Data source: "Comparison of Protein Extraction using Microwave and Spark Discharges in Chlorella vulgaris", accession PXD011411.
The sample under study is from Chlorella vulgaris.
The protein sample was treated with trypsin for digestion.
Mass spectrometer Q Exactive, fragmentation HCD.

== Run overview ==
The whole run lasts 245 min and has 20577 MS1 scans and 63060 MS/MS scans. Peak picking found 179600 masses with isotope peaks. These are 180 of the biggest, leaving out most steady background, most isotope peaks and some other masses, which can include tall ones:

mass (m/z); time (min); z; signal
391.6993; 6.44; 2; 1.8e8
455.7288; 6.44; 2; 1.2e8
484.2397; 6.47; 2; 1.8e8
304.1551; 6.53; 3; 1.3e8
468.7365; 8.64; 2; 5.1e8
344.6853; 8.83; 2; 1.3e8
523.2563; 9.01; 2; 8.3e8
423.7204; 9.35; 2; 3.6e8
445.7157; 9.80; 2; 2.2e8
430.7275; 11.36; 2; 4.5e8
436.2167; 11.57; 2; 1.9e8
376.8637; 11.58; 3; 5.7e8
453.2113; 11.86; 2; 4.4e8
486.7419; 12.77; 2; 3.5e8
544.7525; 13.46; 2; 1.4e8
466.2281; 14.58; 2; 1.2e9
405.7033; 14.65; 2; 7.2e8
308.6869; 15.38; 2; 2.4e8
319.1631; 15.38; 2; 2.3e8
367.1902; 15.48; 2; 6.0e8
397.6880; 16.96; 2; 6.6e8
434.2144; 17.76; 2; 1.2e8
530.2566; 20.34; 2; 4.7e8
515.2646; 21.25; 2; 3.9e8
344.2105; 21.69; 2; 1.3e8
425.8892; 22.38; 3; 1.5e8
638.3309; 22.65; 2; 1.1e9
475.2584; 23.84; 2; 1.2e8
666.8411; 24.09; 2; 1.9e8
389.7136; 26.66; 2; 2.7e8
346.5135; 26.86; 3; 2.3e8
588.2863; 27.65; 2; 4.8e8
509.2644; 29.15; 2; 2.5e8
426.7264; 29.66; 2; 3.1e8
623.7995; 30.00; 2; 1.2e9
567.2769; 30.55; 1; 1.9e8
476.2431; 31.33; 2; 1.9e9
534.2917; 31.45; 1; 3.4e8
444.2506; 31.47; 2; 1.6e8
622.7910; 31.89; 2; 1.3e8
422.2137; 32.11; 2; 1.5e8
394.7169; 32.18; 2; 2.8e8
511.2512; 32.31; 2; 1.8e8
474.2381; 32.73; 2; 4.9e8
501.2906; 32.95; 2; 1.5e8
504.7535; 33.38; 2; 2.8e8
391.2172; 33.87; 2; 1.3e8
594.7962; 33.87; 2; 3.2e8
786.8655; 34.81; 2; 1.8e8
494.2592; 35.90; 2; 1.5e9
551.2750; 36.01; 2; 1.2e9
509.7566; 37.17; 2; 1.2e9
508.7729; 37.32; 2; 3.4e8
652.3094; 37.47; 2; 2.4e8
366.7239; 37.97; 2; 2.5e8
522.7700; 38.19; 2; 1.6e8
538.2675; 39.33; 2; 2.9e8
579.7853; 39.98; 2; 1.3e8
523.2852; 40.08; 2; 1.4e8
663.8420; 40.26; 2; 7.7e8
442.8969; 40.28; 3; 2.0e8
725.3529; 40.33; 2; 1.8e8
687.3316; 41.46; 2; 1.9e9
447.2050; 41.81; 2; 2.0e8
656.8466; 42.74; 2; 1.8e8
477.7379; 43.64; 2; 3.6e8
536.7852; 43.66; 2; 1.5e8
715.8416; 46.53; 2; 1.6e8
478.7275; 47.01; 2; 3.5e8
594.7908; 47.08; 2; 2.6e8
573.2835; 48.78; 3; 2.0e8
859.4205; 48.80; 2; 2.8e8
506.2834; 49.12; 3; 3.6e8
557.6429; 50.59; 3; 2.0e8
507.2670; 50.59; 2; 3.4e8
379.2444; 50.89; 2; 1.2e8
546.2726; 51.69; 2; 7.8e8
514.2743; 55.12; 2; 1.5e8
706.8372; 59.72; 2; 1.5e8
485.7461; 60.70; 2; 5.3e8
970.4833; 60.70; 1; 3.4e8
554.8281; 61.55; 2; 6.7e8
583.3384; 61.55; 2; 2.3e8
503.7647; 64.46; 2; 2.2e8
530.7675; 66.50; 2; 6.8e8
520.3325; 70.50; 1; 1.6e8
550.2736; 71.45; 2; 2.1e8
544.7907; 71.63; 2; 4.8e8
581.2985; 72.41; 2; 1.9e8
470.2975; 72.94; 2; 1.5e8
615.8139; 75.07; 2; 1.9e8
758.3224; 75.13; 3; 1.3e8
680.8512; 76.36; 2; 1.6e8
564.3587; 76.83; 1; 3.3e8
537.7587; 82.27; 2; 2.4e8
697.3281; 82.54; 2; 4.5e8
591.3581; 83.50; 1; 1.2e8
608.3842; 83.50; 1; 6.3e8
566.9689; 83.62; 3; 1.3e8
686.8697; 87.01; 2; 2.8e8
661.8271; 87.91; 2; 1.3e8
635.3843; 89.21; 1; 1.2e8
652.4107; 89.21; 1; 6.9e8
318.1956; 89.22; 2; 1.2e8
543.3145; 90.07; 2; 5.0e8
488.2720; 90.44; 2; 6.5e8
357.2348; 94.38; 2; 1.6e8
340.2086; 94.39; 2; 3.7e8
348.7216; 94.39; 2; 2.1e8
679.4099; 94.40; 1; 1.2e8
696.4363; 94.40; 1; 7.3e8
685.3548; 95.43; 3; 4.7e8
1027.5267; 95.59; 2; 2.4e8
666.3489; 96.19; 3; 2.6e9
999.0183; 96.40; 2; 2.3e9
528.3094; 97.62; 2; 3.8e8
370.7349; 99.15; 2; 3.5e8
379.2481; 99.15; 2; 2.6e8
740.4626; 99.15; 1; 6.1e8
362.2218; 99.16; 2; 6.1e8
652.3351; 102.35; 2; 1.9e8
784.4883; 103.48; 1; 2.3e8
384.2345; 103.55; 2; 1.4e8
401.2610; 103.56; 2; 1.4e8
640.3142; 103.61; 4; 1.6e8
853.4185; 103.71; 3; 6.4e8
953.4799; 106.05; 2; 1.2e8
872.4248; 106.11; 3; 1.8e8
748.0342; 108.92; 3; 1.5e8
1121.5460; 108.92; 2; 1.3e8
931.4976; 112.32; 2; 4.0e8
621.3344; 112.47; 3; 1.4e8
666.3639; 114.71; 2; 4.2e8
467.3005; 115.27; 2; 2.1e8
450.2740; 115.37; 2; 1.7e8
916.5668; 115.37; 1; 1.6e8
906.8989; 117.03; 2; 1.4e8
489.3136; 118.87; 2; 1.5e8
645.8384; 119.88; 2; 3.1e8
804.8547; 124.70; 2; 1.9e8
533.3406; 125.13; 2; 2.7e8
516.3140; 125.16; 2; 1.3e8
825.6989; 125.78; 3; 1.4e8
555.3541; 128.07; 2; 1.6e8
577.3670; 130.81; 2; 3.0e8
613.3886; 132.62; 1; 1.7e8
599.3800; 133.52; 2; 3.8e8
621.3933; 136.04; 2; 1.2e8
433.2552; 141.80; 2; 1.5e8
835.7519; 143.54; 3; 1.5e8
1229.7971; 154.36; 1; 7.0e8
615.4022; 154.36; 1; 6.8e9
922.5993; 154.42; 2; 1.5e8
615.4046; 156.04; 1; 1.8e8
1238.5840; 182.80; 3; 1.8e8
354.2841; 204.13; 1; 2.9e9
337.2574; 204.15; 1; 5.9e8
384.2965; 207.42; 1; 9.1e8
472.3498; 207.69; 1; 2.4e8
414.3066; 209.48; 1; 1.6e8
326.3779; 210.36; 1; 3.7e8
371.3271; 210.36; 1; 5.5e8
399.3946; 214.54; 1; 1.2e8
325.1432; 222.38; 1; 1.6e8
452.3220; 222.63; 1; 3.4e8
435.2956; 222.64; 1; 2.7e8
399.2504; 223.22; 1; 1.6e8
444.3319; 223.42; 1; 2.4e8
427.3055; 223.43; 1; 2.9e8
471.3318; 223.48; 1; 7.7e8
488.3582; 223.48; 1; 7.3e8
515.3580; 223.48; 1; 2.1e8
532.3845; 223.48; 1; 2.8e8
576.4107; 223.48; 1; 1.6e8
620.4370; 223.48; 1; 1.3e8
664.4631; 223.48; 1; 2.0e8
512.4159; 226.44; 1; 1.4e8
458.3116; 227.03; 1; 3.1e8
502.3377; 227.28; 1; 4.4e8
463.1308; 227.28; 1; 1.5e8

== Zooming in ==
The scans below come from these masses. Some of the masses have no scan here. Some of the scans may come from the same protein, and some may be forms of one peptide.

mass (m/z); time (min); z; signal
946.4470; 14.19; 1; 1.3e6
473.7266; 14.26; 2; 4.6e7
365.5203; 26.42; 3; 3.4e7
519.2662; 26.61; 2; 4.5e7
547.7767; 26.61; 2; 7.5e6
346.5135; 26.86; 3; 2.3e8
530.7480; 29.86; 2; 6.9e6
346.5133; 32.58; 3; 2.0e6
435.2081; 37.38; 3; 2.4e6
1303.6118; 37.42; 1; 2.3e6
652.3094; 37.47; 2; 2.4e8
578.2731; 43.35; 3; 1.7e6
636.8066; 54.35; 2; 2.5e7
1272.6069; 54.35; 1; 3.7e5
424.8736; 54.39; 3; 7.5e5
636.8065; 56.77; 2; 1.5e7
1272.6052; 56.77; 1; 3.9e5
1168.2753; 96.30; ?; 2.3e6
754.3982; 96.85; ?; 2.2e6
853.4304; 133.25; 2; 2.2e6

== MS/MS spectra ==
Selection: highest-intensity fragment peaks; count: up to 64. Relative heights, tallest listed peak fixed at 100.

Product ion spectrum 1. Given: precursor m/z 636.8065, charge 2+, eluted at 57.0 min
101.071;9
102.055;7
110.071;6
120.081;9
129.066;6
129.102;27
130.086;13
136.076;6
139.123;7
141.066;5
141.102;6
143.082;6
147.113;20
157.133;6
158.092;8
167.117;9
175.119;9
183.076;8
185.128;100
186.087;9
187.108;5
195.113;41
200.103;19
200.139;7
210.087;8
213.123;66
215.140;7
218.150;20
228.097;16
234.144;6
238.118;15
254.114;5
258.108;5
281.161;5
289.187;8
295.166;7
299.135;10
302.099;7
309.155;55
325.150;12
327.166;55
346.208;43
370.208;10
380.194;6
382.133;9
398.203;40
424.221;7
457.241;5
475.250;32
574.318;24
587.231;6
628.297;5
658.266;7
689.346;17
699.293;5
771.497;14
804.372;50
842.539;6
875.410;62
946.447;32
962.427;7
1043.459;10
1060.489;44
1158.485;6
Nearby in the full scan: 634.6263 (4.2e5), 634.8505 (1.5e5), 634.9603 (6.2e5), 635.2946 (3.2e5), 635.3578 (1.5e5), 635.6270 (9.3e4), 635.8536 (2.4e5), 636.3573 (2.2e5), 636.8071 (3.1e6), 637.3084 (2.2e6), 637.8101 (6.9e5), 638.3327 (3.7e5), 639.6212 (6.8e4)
ID: (+26.02)-VSNAADDVEGAAK
Assignment confidence: probable
Alternatives: none
Peak identities:
185.128 → a2
213.123 → b2
875.410 → y9
309.155 → b3-H2O
327.166 → b3
804.372 → y8
1060.489 → y11
346.208 → y4
195.113 → b2-H2O
398.203 → b4
946.447 → y10
475.250 → y5
129.102 → y1-H2O
574.318 → y6
147.113 → y1
218.150 → y2
200.103 → internal GAA
689.346 → y7
130.086 → y1-NH3
370.208 → a4
1043.459 → y11-NH3
101.071 → internal GA-CO
186.087 → internal NA
158.092 → internal NA-CO
289.187 → y3
102.055 → imm. E
302.099 → internal ADD
200.139 → y2-H2O
380.194 → b4-H2O
143.082 → internal AA
129.066 → internal GA
628.297 → parent-NH3 2+
457.241 → y5-H2O
699.293 → b7
258.108 → internal AAD

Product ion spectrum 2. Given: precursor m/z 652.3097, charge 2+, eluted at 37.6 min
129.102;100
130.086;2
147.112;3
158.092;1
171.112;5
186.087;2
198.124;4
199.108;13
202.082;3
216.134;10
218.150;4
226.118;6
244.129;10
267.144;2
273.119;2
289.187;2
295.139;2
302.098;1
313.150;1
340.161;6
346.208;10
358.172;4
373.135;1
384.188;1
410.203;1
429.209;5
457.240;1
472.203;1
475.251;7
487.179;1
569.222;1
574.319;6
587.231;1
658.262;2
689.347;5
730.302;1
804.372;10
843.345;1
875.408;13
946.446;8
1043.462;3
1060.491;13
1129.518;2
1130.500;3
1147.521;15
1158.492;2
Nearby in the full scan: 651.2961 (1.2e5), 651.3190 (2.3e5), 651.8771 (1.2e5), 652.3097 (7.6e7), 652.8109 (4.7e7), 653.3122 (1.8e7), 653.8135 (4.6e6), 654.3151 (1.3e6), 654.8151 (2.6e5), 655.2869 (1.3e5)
Against scan 1, this peptide measures about 31.01 Da heavier. The peaks in common include that scan's y4, y5, y6, y7, y8, y9, y10 and y11. Moved by the same mass: that scan's b2 to 244.129, b3 to 358.172, b4 to 429.209, b7 to 730.302.
ID: (+57.02)-VSNAADDVEGAAK
Assignment confidence: favoured
Alternatives: none
Peak identities:
129.102 → a1
1147.521 → y12
1060.491 → y11
875.408 → y9
346.208 → y4
216.134 → a2
244.129 → b2
804.372 → y8
946.446 → y10
475.251 → y5
340.161 → b3-H2O
574.319 → y6
226.118 → b2-H2O
689.347 → y7
429.209 → b4
218.150 → y2
358.172 → b3
1130.500 → y12-NH3
147.112 → y1
202.082 → internal SN
1043.462 → y11-NH3
186.087 → internal NA
289.187 → y3
273.119 → internal SNA
130.086 → y1-NH3
1129.518 → y12-H2O
373.135 → internal AADD
457.240 → y5-H2O
730.302 → b7
158.092 → internal NA-CO
302.098 → internal ADD

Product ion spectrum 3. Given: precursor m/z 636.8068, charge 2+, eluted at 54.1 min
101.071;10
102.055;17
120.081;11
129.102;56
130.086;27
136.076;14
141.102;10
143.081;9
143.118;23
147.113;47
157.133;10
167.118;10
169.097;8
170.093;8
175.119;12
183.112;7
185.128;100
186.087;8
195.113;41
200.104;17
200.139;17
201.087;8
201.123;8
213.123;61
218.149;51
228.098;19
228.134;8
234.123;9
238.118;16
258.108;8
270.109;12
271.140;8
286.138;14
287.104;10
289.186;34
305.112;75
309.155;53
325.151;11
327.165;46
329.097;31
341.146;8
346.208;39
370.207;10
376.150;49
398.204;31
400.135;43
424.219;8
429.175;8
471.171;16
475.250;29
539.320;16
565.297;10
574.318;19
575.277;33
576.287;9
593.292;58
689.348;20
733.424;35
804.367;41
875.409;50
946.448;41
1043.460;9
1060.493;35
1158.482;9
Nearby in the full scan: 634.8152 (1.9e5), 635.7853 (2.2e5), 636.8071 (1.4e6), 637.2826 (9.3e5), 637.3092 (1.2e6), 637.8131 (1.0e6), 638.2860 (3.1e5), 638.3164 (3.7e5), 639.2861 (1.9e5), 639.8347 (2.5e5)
Same precursor as scan 1, but 3 min earlier. The peaks in common include that scan's y4, y5, y6, y7, y8, y9, y10 and y11.
ID: (+26.02)-VSNAADDVEGAAK
Assignment confidence: probable
Alternatives: none
Peak identities:
185.128 → a2
213.123 → b2
129.102 → y1-H2O
309.155 → b3-H2O
218.149 → y2
875.409 → y9
147.113 → y1
327.165 → b3
946.448 → y10
195.113 → b2-H2O
804.367 → y8
346.208 → y4
1060.493 → y11
289.186 → y3
398.204 → b4
475.250 → y5
130.086 → y1-NH3
689.348 → y7
574.318 → y6
200.139 → y2-H2O
200.104 → internal GAA
102.055 → imm. E
286.138 → internal VEG
370.207 → a4
143.081 → internal AA
1043.460 → y11-NH3
201.123 → y2-NH3
258.108 → internal AAD
186.087 → internal NA

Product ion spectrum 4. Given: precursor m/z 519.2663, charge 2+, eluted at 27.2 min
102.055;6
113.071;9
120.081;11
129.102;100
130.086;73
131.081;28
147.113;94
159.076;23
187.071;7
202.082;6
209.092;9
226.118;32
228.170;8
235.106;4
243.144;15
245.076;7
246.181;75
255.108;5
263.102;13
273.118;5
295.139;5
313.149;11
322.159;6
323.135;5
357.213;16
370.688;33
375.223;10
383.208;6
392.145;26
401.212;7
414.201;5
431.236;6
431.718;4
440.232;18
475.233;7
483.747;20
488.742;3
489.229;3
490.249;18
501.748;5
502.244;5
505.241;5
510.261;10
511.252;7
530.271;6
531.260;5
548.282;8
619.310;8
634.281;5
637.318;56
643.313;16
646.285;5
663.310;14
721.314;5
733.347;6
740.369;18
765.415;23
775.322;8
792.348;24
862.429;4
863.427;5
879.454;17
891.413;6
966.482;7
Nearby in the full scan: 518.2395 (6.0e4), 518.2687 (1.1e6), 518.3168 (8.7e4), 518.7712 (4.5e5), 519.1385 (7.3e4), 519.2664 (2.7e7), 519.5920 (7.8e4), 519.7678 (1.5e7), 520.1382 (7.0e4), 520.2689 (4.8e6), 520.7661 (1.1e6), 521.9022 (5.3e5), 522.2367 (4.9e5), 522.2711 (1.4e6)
ID: ASNKFDEVK
Assignment confidence: secure
Alternatives: none
Peak identities:
129.102 → y1-H2O
147.113 → y1
246.181 → y2
130.086 → y1-NH3
637.318 → y5
131.081 → a2
392.145 → internal FDE
792.348 → b7
765.415 → y6
159.076 → b2
483.747 → y8 2+
490.249 → y4
440.232 → y7 2+
879.454 → y7
357.213 → y3-H2O
243.144 → internal NK
663.310 → b6
263.102 → internal FD
120.081 → imm. F
510.261 → parent-H2O 2+
375.223 → y3
775.322 → b7-NH3
619.310 → y5-H2O
548.282 → b5
228.170 → y2-H2O
475.233 → y8-NH3 2+
966.482 → y8
245.076 → internal DE
401.212 → b4
202.082 → internal SN
102.055 → imm. E
383.208 → y6 2+
891.413 → b8
530.271 → b5-H2O
273.118 → b3
255.108 → b3-H2O
531.260 → b5-NH3
505.241 → internal NKFD
646.285 → b6-NH3
863.427 → a8
431.718 → y7-NH3 2+
862.429 → y7-NH3
235.106 → internal FD-CO

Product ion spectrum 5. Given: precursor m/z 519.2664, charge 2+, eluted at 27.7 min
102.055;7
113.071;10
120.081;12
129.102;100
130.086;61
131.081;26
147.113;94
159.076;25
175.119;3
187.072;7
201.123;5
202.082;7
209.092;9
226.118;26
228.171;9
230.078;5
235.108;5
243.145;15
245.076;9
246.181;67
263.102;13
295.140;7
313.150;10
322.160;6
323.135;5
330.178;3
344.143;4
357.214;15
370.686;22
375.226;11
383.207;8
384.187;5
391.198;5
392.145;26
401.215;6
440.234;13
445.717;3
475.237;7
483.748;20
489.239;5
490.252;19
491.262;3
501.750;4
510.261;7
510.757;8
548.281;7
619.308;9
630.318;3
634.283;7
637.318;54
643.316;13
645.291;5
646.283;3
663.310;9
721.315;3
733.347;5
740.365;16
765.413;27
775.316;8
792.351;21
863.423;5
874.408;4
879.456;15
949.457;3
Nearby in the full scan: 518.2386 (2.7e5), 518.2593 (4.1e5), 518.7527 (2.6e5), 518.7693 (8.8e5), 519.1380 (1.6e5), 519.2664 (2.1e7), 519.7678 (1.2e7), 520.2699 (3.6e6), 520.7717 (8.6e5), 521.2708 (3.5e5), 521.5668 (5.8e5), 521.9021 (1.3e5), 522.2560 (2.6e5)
The same precursor as scan 4. The peaks in common include scan 4's y3, y4, y5, y6, y6 2+, y7, y7 2+ and y8 2+.
ID: ASNKFDEVK
Assignment confidence: secure
Alternatives: none
Peak identities:
129.102 → y1-H2O
147.113 → y1
246.181 → y2
130.086 → y1-NH3
637.318 → y5
765.413 → y6
131.081 → a2
392.145 → internal FDE
159.076 → b2
792.351 → b7
483.748 → y8 2+
490.252 → y4
879.456 → y7
243.145 → internal NK
357.214 → y3-H2O
440.234 → y7 2+
263.102 → internal FD
120.081 → imm. F
375.226 → y3
663.310 → b6
245.076 → internal DE
228.171 → y2-H2O
619.308 → y5-H2O
383.207 → y6 2+
510.757 → parent-NH3 2+
510.261 → parent-H2O 2+
548.281 → b5
475.237 → y8-NH3 2+
202.082 → internal SN
102.055 → imm. E
401.215 → b4
235.108 → internal FD-CO
384.187 → b4-NH3
391.198 → internal KFD
344.143 → internal DEV
949.457 → y8-NH3
330.178 → internal SNK
646.283 → b6-NH3

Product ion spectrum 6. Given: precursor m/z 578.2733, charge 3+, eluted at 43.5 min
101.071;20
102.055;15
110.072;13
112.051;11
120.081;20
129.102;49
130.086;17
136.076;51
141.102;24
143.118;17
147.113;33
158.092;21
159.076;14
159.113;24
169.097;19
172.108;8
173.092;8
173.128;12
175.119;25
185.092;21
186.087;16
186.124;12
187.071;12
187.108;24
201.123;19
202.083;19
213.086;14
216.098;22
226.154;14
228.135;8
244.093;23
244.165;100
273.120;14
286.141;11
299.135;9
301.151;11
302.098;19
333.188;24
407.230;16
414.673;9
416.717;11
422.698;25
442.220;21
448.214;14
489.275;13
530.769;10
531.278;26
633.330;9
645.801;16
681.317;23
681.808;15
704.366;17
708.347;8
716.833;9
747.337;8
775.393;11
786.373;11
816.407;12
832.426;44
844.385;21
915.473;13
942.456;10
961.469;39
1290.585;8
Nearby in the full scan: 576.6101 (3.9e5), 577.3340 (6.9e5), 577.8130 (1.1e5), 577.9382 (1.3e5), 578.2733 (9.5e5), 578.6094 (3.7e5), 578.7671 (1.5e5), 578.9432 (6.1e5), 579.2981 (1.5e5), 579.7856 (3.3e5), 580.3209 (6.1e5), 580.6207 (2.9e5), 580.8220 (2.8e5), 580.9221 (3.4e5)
ID: VSNAADDVEGAAK(+57.02)DTGR
Assignment confidence: probable
Alternatives: none
Peak identities:
832.426 → y8
961.469 → y9
175.119 → y1
159.113 → a2
187.108 → b2
333.188 → y3
681.317 → y13 2+
216.098 → y4-NH3 2+
158.092 → y1-NH3
302.098 → internal ADD
169.097 → b2-H2O
704.366 → y6
645.801 → y12 2+
102.055 → imm. E
448.214 → y4
273.120 → internal SNA
416.717 → y8 2+
301.151 → b3
286.141 → internal VEG
530.769 → y10 2+
716.833 → y14 2+
633.330 → y5
1290.585 → y12

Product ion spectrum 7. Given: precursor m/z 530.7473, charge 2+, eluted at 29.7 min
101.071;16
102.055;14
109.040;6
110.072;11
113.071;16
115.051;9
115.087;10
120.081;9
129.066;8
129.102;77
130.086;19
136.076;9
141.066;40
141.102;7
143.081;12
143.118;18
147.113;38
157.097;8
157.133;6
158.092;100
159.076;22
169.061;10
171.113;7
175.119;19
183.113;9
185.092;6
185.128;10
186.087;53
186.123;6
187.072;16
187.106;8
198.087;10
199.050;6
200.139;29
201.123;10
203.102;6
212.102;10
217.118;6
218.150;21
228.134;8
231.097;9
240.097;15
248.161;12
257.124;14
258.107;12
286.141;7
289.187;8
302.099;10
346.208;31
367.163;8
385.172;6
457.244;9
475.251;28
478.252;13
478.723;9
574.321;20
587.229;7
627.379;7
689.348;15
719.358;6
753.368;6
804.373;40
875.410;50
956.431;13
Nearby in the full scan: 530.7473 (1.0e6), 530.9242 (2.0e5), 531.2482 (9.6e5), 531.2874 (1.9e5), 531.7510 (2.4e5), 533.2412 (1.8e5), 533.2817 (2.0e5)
Relative to scan 1, this peptide measures about 212.12 Da lighter. Recurring here: scan 1's y2, y3, y4, y5, y6, y7, y8 and y9. Moved by the same mass: that scan's b4 to 186.087 (b2 here).
ID: NAADDVEGAAK
Assignment confidence: secure
Alternatives: none
Peak identities:
158.092 → a2
129.102 → y1-H2O
186.087 → b2
875.410 → y9
804.373 → y8
147.113 → y1
346.208 → y4
200.139 → y2-H2O
475.251 → y5
159.076 → internal AD-CO
218.150 → y2
574.321 → y6
130.086 → y1-NH3
187.072 → internal AD
101.071 → internal GA-CO
689.348 → y7
240.097 → b3-NH3
102.055 → imm. E
257.124 → b3
143.081 → internal AA
258.107 → internal AAD
115.087 → internal AA-CO
302.099 → internal ADD
201.123 → y2-NH3
169.061 → b2-NH3
457.244 → y5-H2O
289.187 → y3
129.066 → internal GA
286.141 → internal VEG

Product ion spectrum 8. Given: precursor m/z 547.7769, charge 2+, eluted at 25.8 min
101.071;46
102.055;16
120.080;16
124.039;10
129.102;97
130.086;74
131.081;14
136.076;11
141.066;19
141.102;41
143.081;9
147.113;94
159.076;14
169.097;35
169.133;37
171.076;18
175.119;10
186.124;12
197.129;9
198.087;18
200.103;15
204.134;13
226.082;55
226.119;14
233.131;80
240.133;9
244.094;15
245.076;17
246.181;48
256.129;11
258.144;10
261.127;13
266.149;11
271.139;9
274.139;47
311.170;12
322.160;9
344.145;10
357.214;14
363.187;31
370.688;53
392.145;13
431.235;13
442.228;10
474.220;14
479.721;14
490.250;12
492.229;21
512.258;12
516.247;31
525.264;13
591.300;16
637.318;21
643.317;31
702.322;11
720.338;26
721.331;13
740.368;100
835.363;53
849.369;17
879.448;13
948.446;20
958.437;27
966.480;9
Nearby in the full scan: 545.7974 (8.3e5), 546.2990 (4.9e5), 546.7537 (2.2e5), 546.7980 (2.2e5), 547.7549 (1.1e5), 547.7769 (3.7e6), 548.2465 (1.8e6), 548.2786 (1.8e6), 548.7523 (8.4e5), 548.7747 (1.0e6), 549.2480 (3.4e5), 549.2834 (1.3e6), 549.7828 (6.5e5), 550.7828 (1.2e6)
ID: (+57.02)-ASNKFDEVK
Assignment confidence: uncertain
Alternatives: ASNK(+57.02)FDEVK [outside chance]
Peak identities for the first candidate:
129.102 → y1-H2O
147.113 → y1
130.086 → y1-NH3
246.181 → y2
101.071 → a1
720.338 → b6
637.318 → y5
948.446 → b8
198.087 → b2-H2O
849.369 → b7
102.055 → imm. E
120.080 → imm. F
357.214 → y3-H2O
431.235 → y7-H2O 2+
392.145 → internal FDE
879.448 → y7
490.250 → y4
702.322 → b6-H2O
344.145 → internal DEV
966.480 → y8

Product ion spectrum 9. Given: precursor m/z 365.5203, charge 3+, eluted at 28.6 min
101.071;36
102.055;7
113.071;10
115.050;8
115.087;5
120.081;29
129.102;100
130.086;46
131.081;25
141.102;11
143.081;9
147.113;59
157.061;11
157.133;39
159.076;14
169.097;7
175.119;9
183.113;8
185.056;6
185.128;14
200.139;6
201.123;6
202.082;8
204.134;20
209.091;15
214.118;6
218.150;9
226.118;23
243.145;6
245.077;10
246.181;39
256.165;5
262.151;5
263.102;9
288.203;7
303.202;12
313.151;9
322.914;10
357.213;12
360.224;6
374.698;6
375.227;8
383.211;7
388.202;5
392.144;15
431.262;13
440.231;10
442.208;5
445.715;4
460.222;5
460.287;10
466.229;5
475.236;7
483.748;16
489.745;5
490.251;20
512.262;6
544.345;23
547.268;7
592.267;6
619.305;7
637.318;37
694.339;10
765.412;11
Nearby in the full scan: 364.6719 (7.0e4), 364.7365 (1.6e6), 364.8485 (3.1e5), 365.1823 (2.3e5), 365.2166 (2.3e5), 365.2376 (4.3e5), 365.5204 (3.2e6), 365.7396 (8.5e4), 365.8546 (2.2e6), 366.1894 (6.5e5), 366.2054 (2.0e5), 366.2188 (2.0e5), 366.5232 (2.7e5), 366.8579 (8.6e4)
ID: not identified

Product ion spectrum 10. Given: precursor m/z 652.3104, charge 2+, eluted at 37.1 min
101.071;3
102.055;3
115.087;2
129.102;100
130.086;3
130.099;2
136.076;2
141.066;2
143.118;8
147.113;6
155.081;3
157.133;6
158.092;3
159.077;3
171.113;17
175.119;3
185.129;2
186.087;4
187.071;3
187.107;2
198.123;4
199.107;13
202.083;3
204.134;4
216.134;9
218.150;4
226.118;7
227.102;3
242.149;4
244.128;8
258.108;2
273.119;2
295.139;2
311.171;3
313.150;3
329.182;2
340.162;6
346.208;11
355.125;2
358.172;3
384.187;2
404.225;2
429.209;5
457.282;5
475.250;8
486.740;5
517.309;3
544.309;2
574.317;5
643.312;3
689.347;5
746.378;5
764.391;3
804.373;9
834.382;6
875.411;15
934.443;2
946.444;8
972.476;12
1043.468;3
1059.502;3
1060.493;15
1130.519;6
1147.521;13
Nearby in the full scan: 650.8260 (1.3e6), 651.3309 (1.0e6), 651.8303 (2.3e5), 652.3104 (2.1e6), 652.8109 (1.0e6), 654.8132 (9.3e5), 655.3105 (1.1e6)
Against scan 3, the neutral mass is about 31.01 Da heavier. The peaks in common include scan 3's y4, y5, y6, y7, y8, y9, y10 and y11. Shifted by that mass: that scan's b2 to 244.128, b3 to 358.172, b4 to 429.209.
ID: (+57.02)-VSNAADDVEGAAK
Assignment confidence: probable
Alternatives: none
Peak identities:
129.102 → a1
1060.493 → y11
875.411 → y9
1147.521 → y12
346.208 → y4
216.134 → a2
804.373 → y8
244.128 → b2
475.250 → y5
946.444 → y10
226.118 → b2-H2O
340.162 → b3-H2O
147.113 → y1
429.209 → b4
689.347 → y7
574.317 → y6
218.150 → y2
186.087 → internal NA
1043.468 → y11-NH3
159.077 → internal AD-CO
202.083 → internal SN
358.172 → b3
187.071 → internal AD
130.086 → y1-NH3
102.055 → imm. E
158.092 → internal NA-CO
258.108 → internal AAD
329.182 → y4-NH3
273.119 → internal SNA

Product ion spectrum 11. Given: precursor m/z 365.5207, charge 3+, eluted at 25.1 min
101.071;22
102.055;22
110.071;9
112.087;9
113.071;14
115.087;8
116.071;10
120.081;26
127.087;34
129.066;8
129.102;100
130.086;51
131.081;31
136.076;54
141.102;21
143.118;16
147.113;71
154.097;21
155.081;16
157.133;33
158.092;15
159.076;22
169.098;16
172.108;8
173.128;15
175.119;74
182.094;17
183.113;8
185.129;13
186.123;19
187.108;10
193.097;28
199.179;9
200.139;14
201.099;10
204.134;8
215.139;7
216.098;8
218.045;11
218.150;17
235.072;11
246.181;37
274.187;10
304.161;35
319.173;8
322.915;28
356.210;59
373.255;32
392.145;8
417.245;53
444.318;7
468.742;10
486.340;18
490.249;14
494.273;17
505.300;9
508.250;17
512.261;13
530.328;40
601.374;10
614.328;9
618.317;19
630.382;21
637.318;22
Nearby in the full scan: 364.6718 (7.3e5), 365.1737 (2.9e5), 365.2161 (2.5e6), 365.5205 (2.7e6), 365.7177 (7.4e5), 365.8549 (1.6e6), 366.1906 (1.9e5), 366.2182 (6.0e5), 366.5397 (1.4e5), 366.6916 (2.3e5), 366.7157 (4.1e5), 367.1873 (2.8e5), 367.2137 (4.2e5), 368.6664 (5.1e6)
Against scan 5, the neutral mass is about 57.02 Da heavier. Shared peaks include that scan's b2, y1, y2, y4 and y5. Moved by the same mass, divided by the ion's charge: that scan's y7 2+ to 468.742, y8 2+ to 512.261.
ID: ASNK(+57.02)FDEVK
Assignment confidence: uncertain
Alternatives: (+57.02)-ASNKFDEVK [outside chance]
Peak identities for the first candidate:
129.102 → y1-H2O
147.113 → y1
130.086 → y1-NH3
246.181 → y2
131.081 → a2
120.081 → imm. F
637.318 → y5
159.076 → b2
102.055 → imm. E
490.249 → y4
512.261 → y8 2+
468.742 → y7 2+
392.145 → internal FDE

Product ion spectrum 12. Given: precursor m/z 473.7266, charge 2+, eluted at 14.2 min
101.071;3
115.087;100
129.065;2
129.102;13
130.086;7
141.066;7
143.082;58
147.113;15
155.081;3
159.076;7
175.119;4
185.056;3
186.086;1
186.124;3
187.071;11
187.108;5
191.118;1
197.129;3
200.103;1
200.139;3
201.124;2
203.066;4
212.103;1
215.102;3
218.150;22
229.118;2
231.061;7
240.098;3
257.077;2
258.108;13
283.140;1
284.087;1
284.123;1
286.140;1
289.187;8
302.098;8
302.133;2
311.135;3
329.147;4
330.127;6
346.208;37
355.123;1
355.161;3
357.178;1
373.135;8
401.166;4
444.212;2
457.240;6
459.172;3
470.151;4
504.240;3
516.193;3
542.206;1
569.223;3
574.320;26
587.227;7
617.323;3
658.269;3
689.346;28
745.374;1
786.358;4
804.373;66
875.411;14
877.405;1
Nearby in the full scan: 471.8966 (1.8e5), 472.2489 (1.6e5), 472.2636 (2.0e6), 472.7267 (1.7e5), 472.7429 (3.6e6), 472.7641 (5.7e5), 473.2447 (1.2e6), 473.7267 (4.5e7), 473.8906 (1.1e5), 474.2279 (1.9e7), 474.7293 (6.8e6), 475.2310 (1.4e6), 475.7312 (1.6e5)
Relative to scan 7, this peptide measures about 114.04 Da lighter. The peaks in common include that scan's y1, y2, y3, y4, y6, y7, y8 and y9. Shifted by that mass: that scan's b3 to 143.082 (b2 here).
ID: AADDVEGAAK
Assignment confidence: secure
Alternatives: none
Peak identities:
115.087 → a2
804.373 → y8
143.082 → b2
346.208 → y4
689.346 → y7
574.320 → y6
218.150 → y2
147.113 → y1
875.411 → y9
129.102 → y1-H2O
258.108 → b3
187.071 → internal AD
302.098 → internal ADD
289.187 → y3
373.135 → b4
231.061 → internal DD
130.086 → y1-NH3
159.076 → internal AD-CO
330.127 → internal DDV
457.240 → y5-H2O
187.108 → internal DV-CO
786.358 → y8-H2O
203.066 → internal DD-CO
329.147 → internal EGAA
401.166 → internal ADDV
215.102 → internal DV
101.071 → internal GA-CO
200.139 → y2-H2O
658.269 → b7
240.098 → b3-H2O
459.172 → internal DDVE
229.118 → internal VE
201.124 → y2-NH3
129.065 → internal GA
200.103 → internal GAA
355.123 → b4-H2O
357.178 → internal VEGA
286.140 → internal VEG

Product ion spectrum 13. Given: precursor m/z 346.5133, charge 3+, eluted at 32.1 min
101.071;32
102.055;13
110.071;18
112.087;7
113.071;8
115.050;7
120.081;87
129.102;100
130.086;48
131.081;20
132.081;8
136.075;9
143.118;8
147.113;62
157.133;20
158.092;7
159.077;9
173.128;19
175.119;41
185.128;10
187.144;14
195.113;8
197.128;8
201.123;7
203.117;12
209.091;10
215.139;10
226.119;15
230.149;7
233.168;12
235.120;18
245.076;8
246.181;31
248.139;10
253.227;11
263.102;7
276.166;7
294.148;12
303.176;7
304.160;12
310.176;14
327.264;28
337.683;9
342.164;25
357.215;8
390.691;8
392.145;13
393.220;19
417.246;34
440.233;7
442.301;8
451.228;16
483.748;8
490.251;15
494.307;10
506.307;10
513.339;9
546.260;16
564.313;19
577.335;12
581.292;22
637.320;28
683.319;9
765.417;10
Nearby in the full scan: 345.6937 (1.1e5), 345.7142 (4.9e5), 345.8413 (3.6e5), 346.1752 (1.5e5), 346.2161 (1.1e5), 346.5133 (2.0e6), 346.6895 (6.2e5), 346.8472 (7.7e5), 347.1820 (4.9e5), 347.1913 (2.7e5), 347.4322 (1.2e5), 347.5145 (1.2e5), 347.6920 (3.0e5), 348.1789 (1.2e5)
Same neutral mass as scan 4, in a different charge state, but 5 min later. Recurring here: scan 4's b2, y1, y2, y4, y5, y6, y7 2+ and y8 2+.
ID: ASNKFDEVK
Assignment confidence: secure
Alternatives: none
Peak identities:
129.102 → y1-H2O
120.081 → imm. F
147.113 → y1
130.086 → y1-NH3
246.181 → y2
637.320 → y5
131.081 → a2
490.251 → y4
102.055 → imm. E
392.145 → internal FDE
765.417 → y6
159.077 → b2
357.215 → y3-H2O
483.748 → y8 2+
440.233 → y7 2+

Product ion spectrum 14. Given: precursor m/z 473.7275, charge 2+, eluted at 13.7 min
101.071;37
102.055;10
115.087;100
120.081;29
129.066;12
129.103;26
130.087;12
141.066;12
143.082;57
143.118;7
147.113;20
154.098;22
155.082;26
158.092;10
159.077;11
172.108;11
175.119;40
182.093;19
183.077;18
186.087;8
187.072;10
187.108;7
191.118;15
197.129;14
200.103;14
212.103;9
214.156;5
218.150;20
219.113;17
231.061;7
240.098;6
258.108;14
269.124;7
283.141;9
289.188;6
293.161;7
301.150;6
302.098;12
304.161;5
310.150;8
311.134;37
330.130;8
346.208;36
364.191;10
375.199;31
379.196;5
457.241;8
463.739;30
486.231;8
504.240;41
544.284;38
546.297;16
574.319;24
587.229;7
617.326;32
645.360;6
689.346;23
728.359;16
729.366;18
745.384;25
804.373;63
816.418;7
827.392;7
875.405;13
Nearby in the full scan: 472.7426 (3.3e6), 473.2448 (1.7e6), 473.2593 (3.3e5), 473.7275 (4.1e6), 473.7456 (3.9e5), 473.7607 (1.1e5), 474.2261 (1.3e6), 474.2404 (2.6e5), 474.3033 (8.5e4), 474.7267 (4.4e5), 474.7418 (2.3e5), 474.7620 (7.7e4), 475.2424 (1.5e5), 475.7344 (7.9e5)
Same precursor as scan 12. The peaks in common include that scan's y1, y2, y3, y4, y6, y7, y8 and y9.
ID: AADDVEGAAK
Assignment confidence: secure
Alternatives: none
Peak identities:
115.087 → a2
804.373 → y8
143.082 → b2
346.208 → y4
129.103 → y1-H2O
574.319 → y6
689.346 → y7
218.150 → y2
147.113 → y1
200.103 → internal GAA
258.108 → b3
875.405 → y9
130.087 → y1-NH3
302.098 → internal ADD
102.055 → imm. E
330.130 → internal DDV
457.241 → y5-H2O
240.098 → b3-H2O
289.188 → y3

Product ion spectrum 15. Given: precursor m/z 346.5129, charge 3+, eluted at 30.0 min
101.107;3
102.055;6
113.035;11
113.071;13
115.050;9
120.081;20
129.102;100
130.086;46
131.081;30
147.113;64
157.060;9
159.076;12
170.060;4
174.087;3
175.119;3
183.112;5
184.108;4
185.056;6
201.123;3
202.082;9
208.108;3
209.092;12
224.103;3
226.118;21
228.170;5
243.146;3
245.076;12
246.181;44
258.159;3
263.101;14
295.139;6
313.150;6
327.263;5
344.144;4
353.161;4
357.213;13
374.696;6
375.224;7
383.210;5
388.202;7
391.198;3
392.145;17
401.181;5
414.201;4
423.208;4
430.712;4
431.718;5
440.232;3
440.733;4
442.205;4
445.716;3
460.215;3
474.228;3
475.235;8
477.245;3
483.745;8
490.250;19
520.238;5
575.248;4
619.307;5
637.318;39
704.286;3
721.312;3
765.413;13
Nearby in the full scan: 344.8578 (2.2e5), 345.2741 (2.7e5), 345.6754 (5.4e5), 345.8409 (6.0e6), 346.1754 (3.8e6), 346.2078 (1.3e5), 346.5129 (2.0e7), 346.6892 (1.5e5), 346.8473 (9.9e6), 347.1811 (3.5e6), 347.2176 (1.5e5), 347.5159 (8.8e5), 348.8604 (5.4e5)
Same neutral mass as scan 4, in a different charge state, but 3 min later. Shared peaks include that scan's y2, y3, y4, y5, y6, y6 2+, y7 2+ and y8 2+.
ID: ASNKFDEVK
Assignment confidence: secure
Alternatives: none
Peak identities:
129.102 → y1-H2O
147.113 → y1
130.086 → y1-NH3
246.181 → y2
637.318 → y5
131.081 → a2
120.081 → imm. F
490.250 → y4
392.145 → internal FDE
263.101 → internal FD
765.413 → y6
357.213 → y3-H2O
159.076 → b2
245.076 → internal DE
202.082 → internal SN
475.235 → y8-NH3 2+
483.745 → y8 2+
375.224 → y3
374.696 → y6-NH3 2+
102.055 → imm. E
383.210 → y6 2+
431.718 → y7-NH3 2+
619.307 → y5-H2O
228.170 → y2-H2O
520.238 → internal KFDE
344.144 → internal DEV
440.232 → y7 2+
101.107 → imm. K
391.198 → internal KFD
174.087 → internal SN-CO
477.245 → internal SNKF
243.146 → internal NK

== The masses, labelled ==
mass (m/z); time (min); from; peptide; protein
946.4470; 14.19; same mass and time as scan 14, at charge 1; AADDVEGAAK; Antifreeze protein (A0A9D4TG85)
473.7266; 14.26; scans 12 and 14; AADDVEGAAK; Antifreeze protein (A0A9D4TG85)
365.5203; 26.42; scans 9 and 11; ASNK(+57.02)FDEVK (uncertain); Antifreeze protein (A0A9D4TG85), if the peptide is right
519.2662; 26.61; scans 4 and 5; ASNKFDEVK; Antifreeze protein (A0A9D4TG85)
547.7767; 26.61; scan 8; (+57.02)-ASNKFDEVK (only a guess); Antifreeze protein (A0A9D4TG85), if the peptide is right
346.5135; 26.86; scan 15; ASNKFDEVK; Antifreeze protein (A0A9D4TG85)
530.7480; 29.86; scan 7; NAADDVEGAAK; Antifreeze protein (A0A9D4TG85)
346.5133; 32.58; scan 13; ASNKFDEVK; Antifreeze protein (A0A9D4TG85)
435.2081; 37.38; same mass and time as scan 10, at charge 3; (+57.02)-VSNAADDVEGAAK; Antifreeze protein (A0A9D4TG85)
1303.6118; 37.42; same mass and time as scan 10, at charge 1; (+57.02)-VSNAADDVEGAAK; Antifreeze protein (A0A9D4TG85)
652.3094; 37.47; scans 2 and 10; (+57.02)-VSNAADDVEGAAK; Antifreeze protein (A0A9D4TG85)
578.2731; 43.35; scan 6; VSNAADDVEGAAK(+57.02)DTGR; Antifreeze protein (A0A9D4TG85)
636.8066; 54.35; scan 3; (+26.02)-VSNAADDVEGAAK; Antifreeze protein (A0A9D4TG85)
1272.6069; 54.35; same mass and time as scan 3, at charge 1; (+26.02)-VSNAADDVEGAAK; Antifreeze protein (A0A9D4TG85)
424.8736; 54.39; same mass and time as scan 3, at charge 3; (+26.02)-VSNAADDVEGAAK; Antifreeze protein (A0A9D4TG85)
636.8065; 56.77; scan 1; (+26.02)-VSNAADDVEGAAK; Antifreeze protein (A0A9D4TG85)
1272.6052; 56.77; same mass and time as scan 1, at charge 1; (+26.02)-VSNAADDVEGAAK; Antifreeze protein (A0A9D4TG85)
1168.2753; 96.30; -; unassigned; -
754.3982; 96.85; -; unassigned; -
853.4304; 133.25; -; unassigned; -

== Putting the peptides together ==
- Scans 1, 3, 4, 5, 6, 7, 10, 12, 13, 14 and 15: 5 peptides of Antifreeze protein (D9Q98_008220, A0A9D4TG85). These scans cover residues 120-136 and 149-157 of its 179 residues. Scans 2, 8 and 11 may belong here too.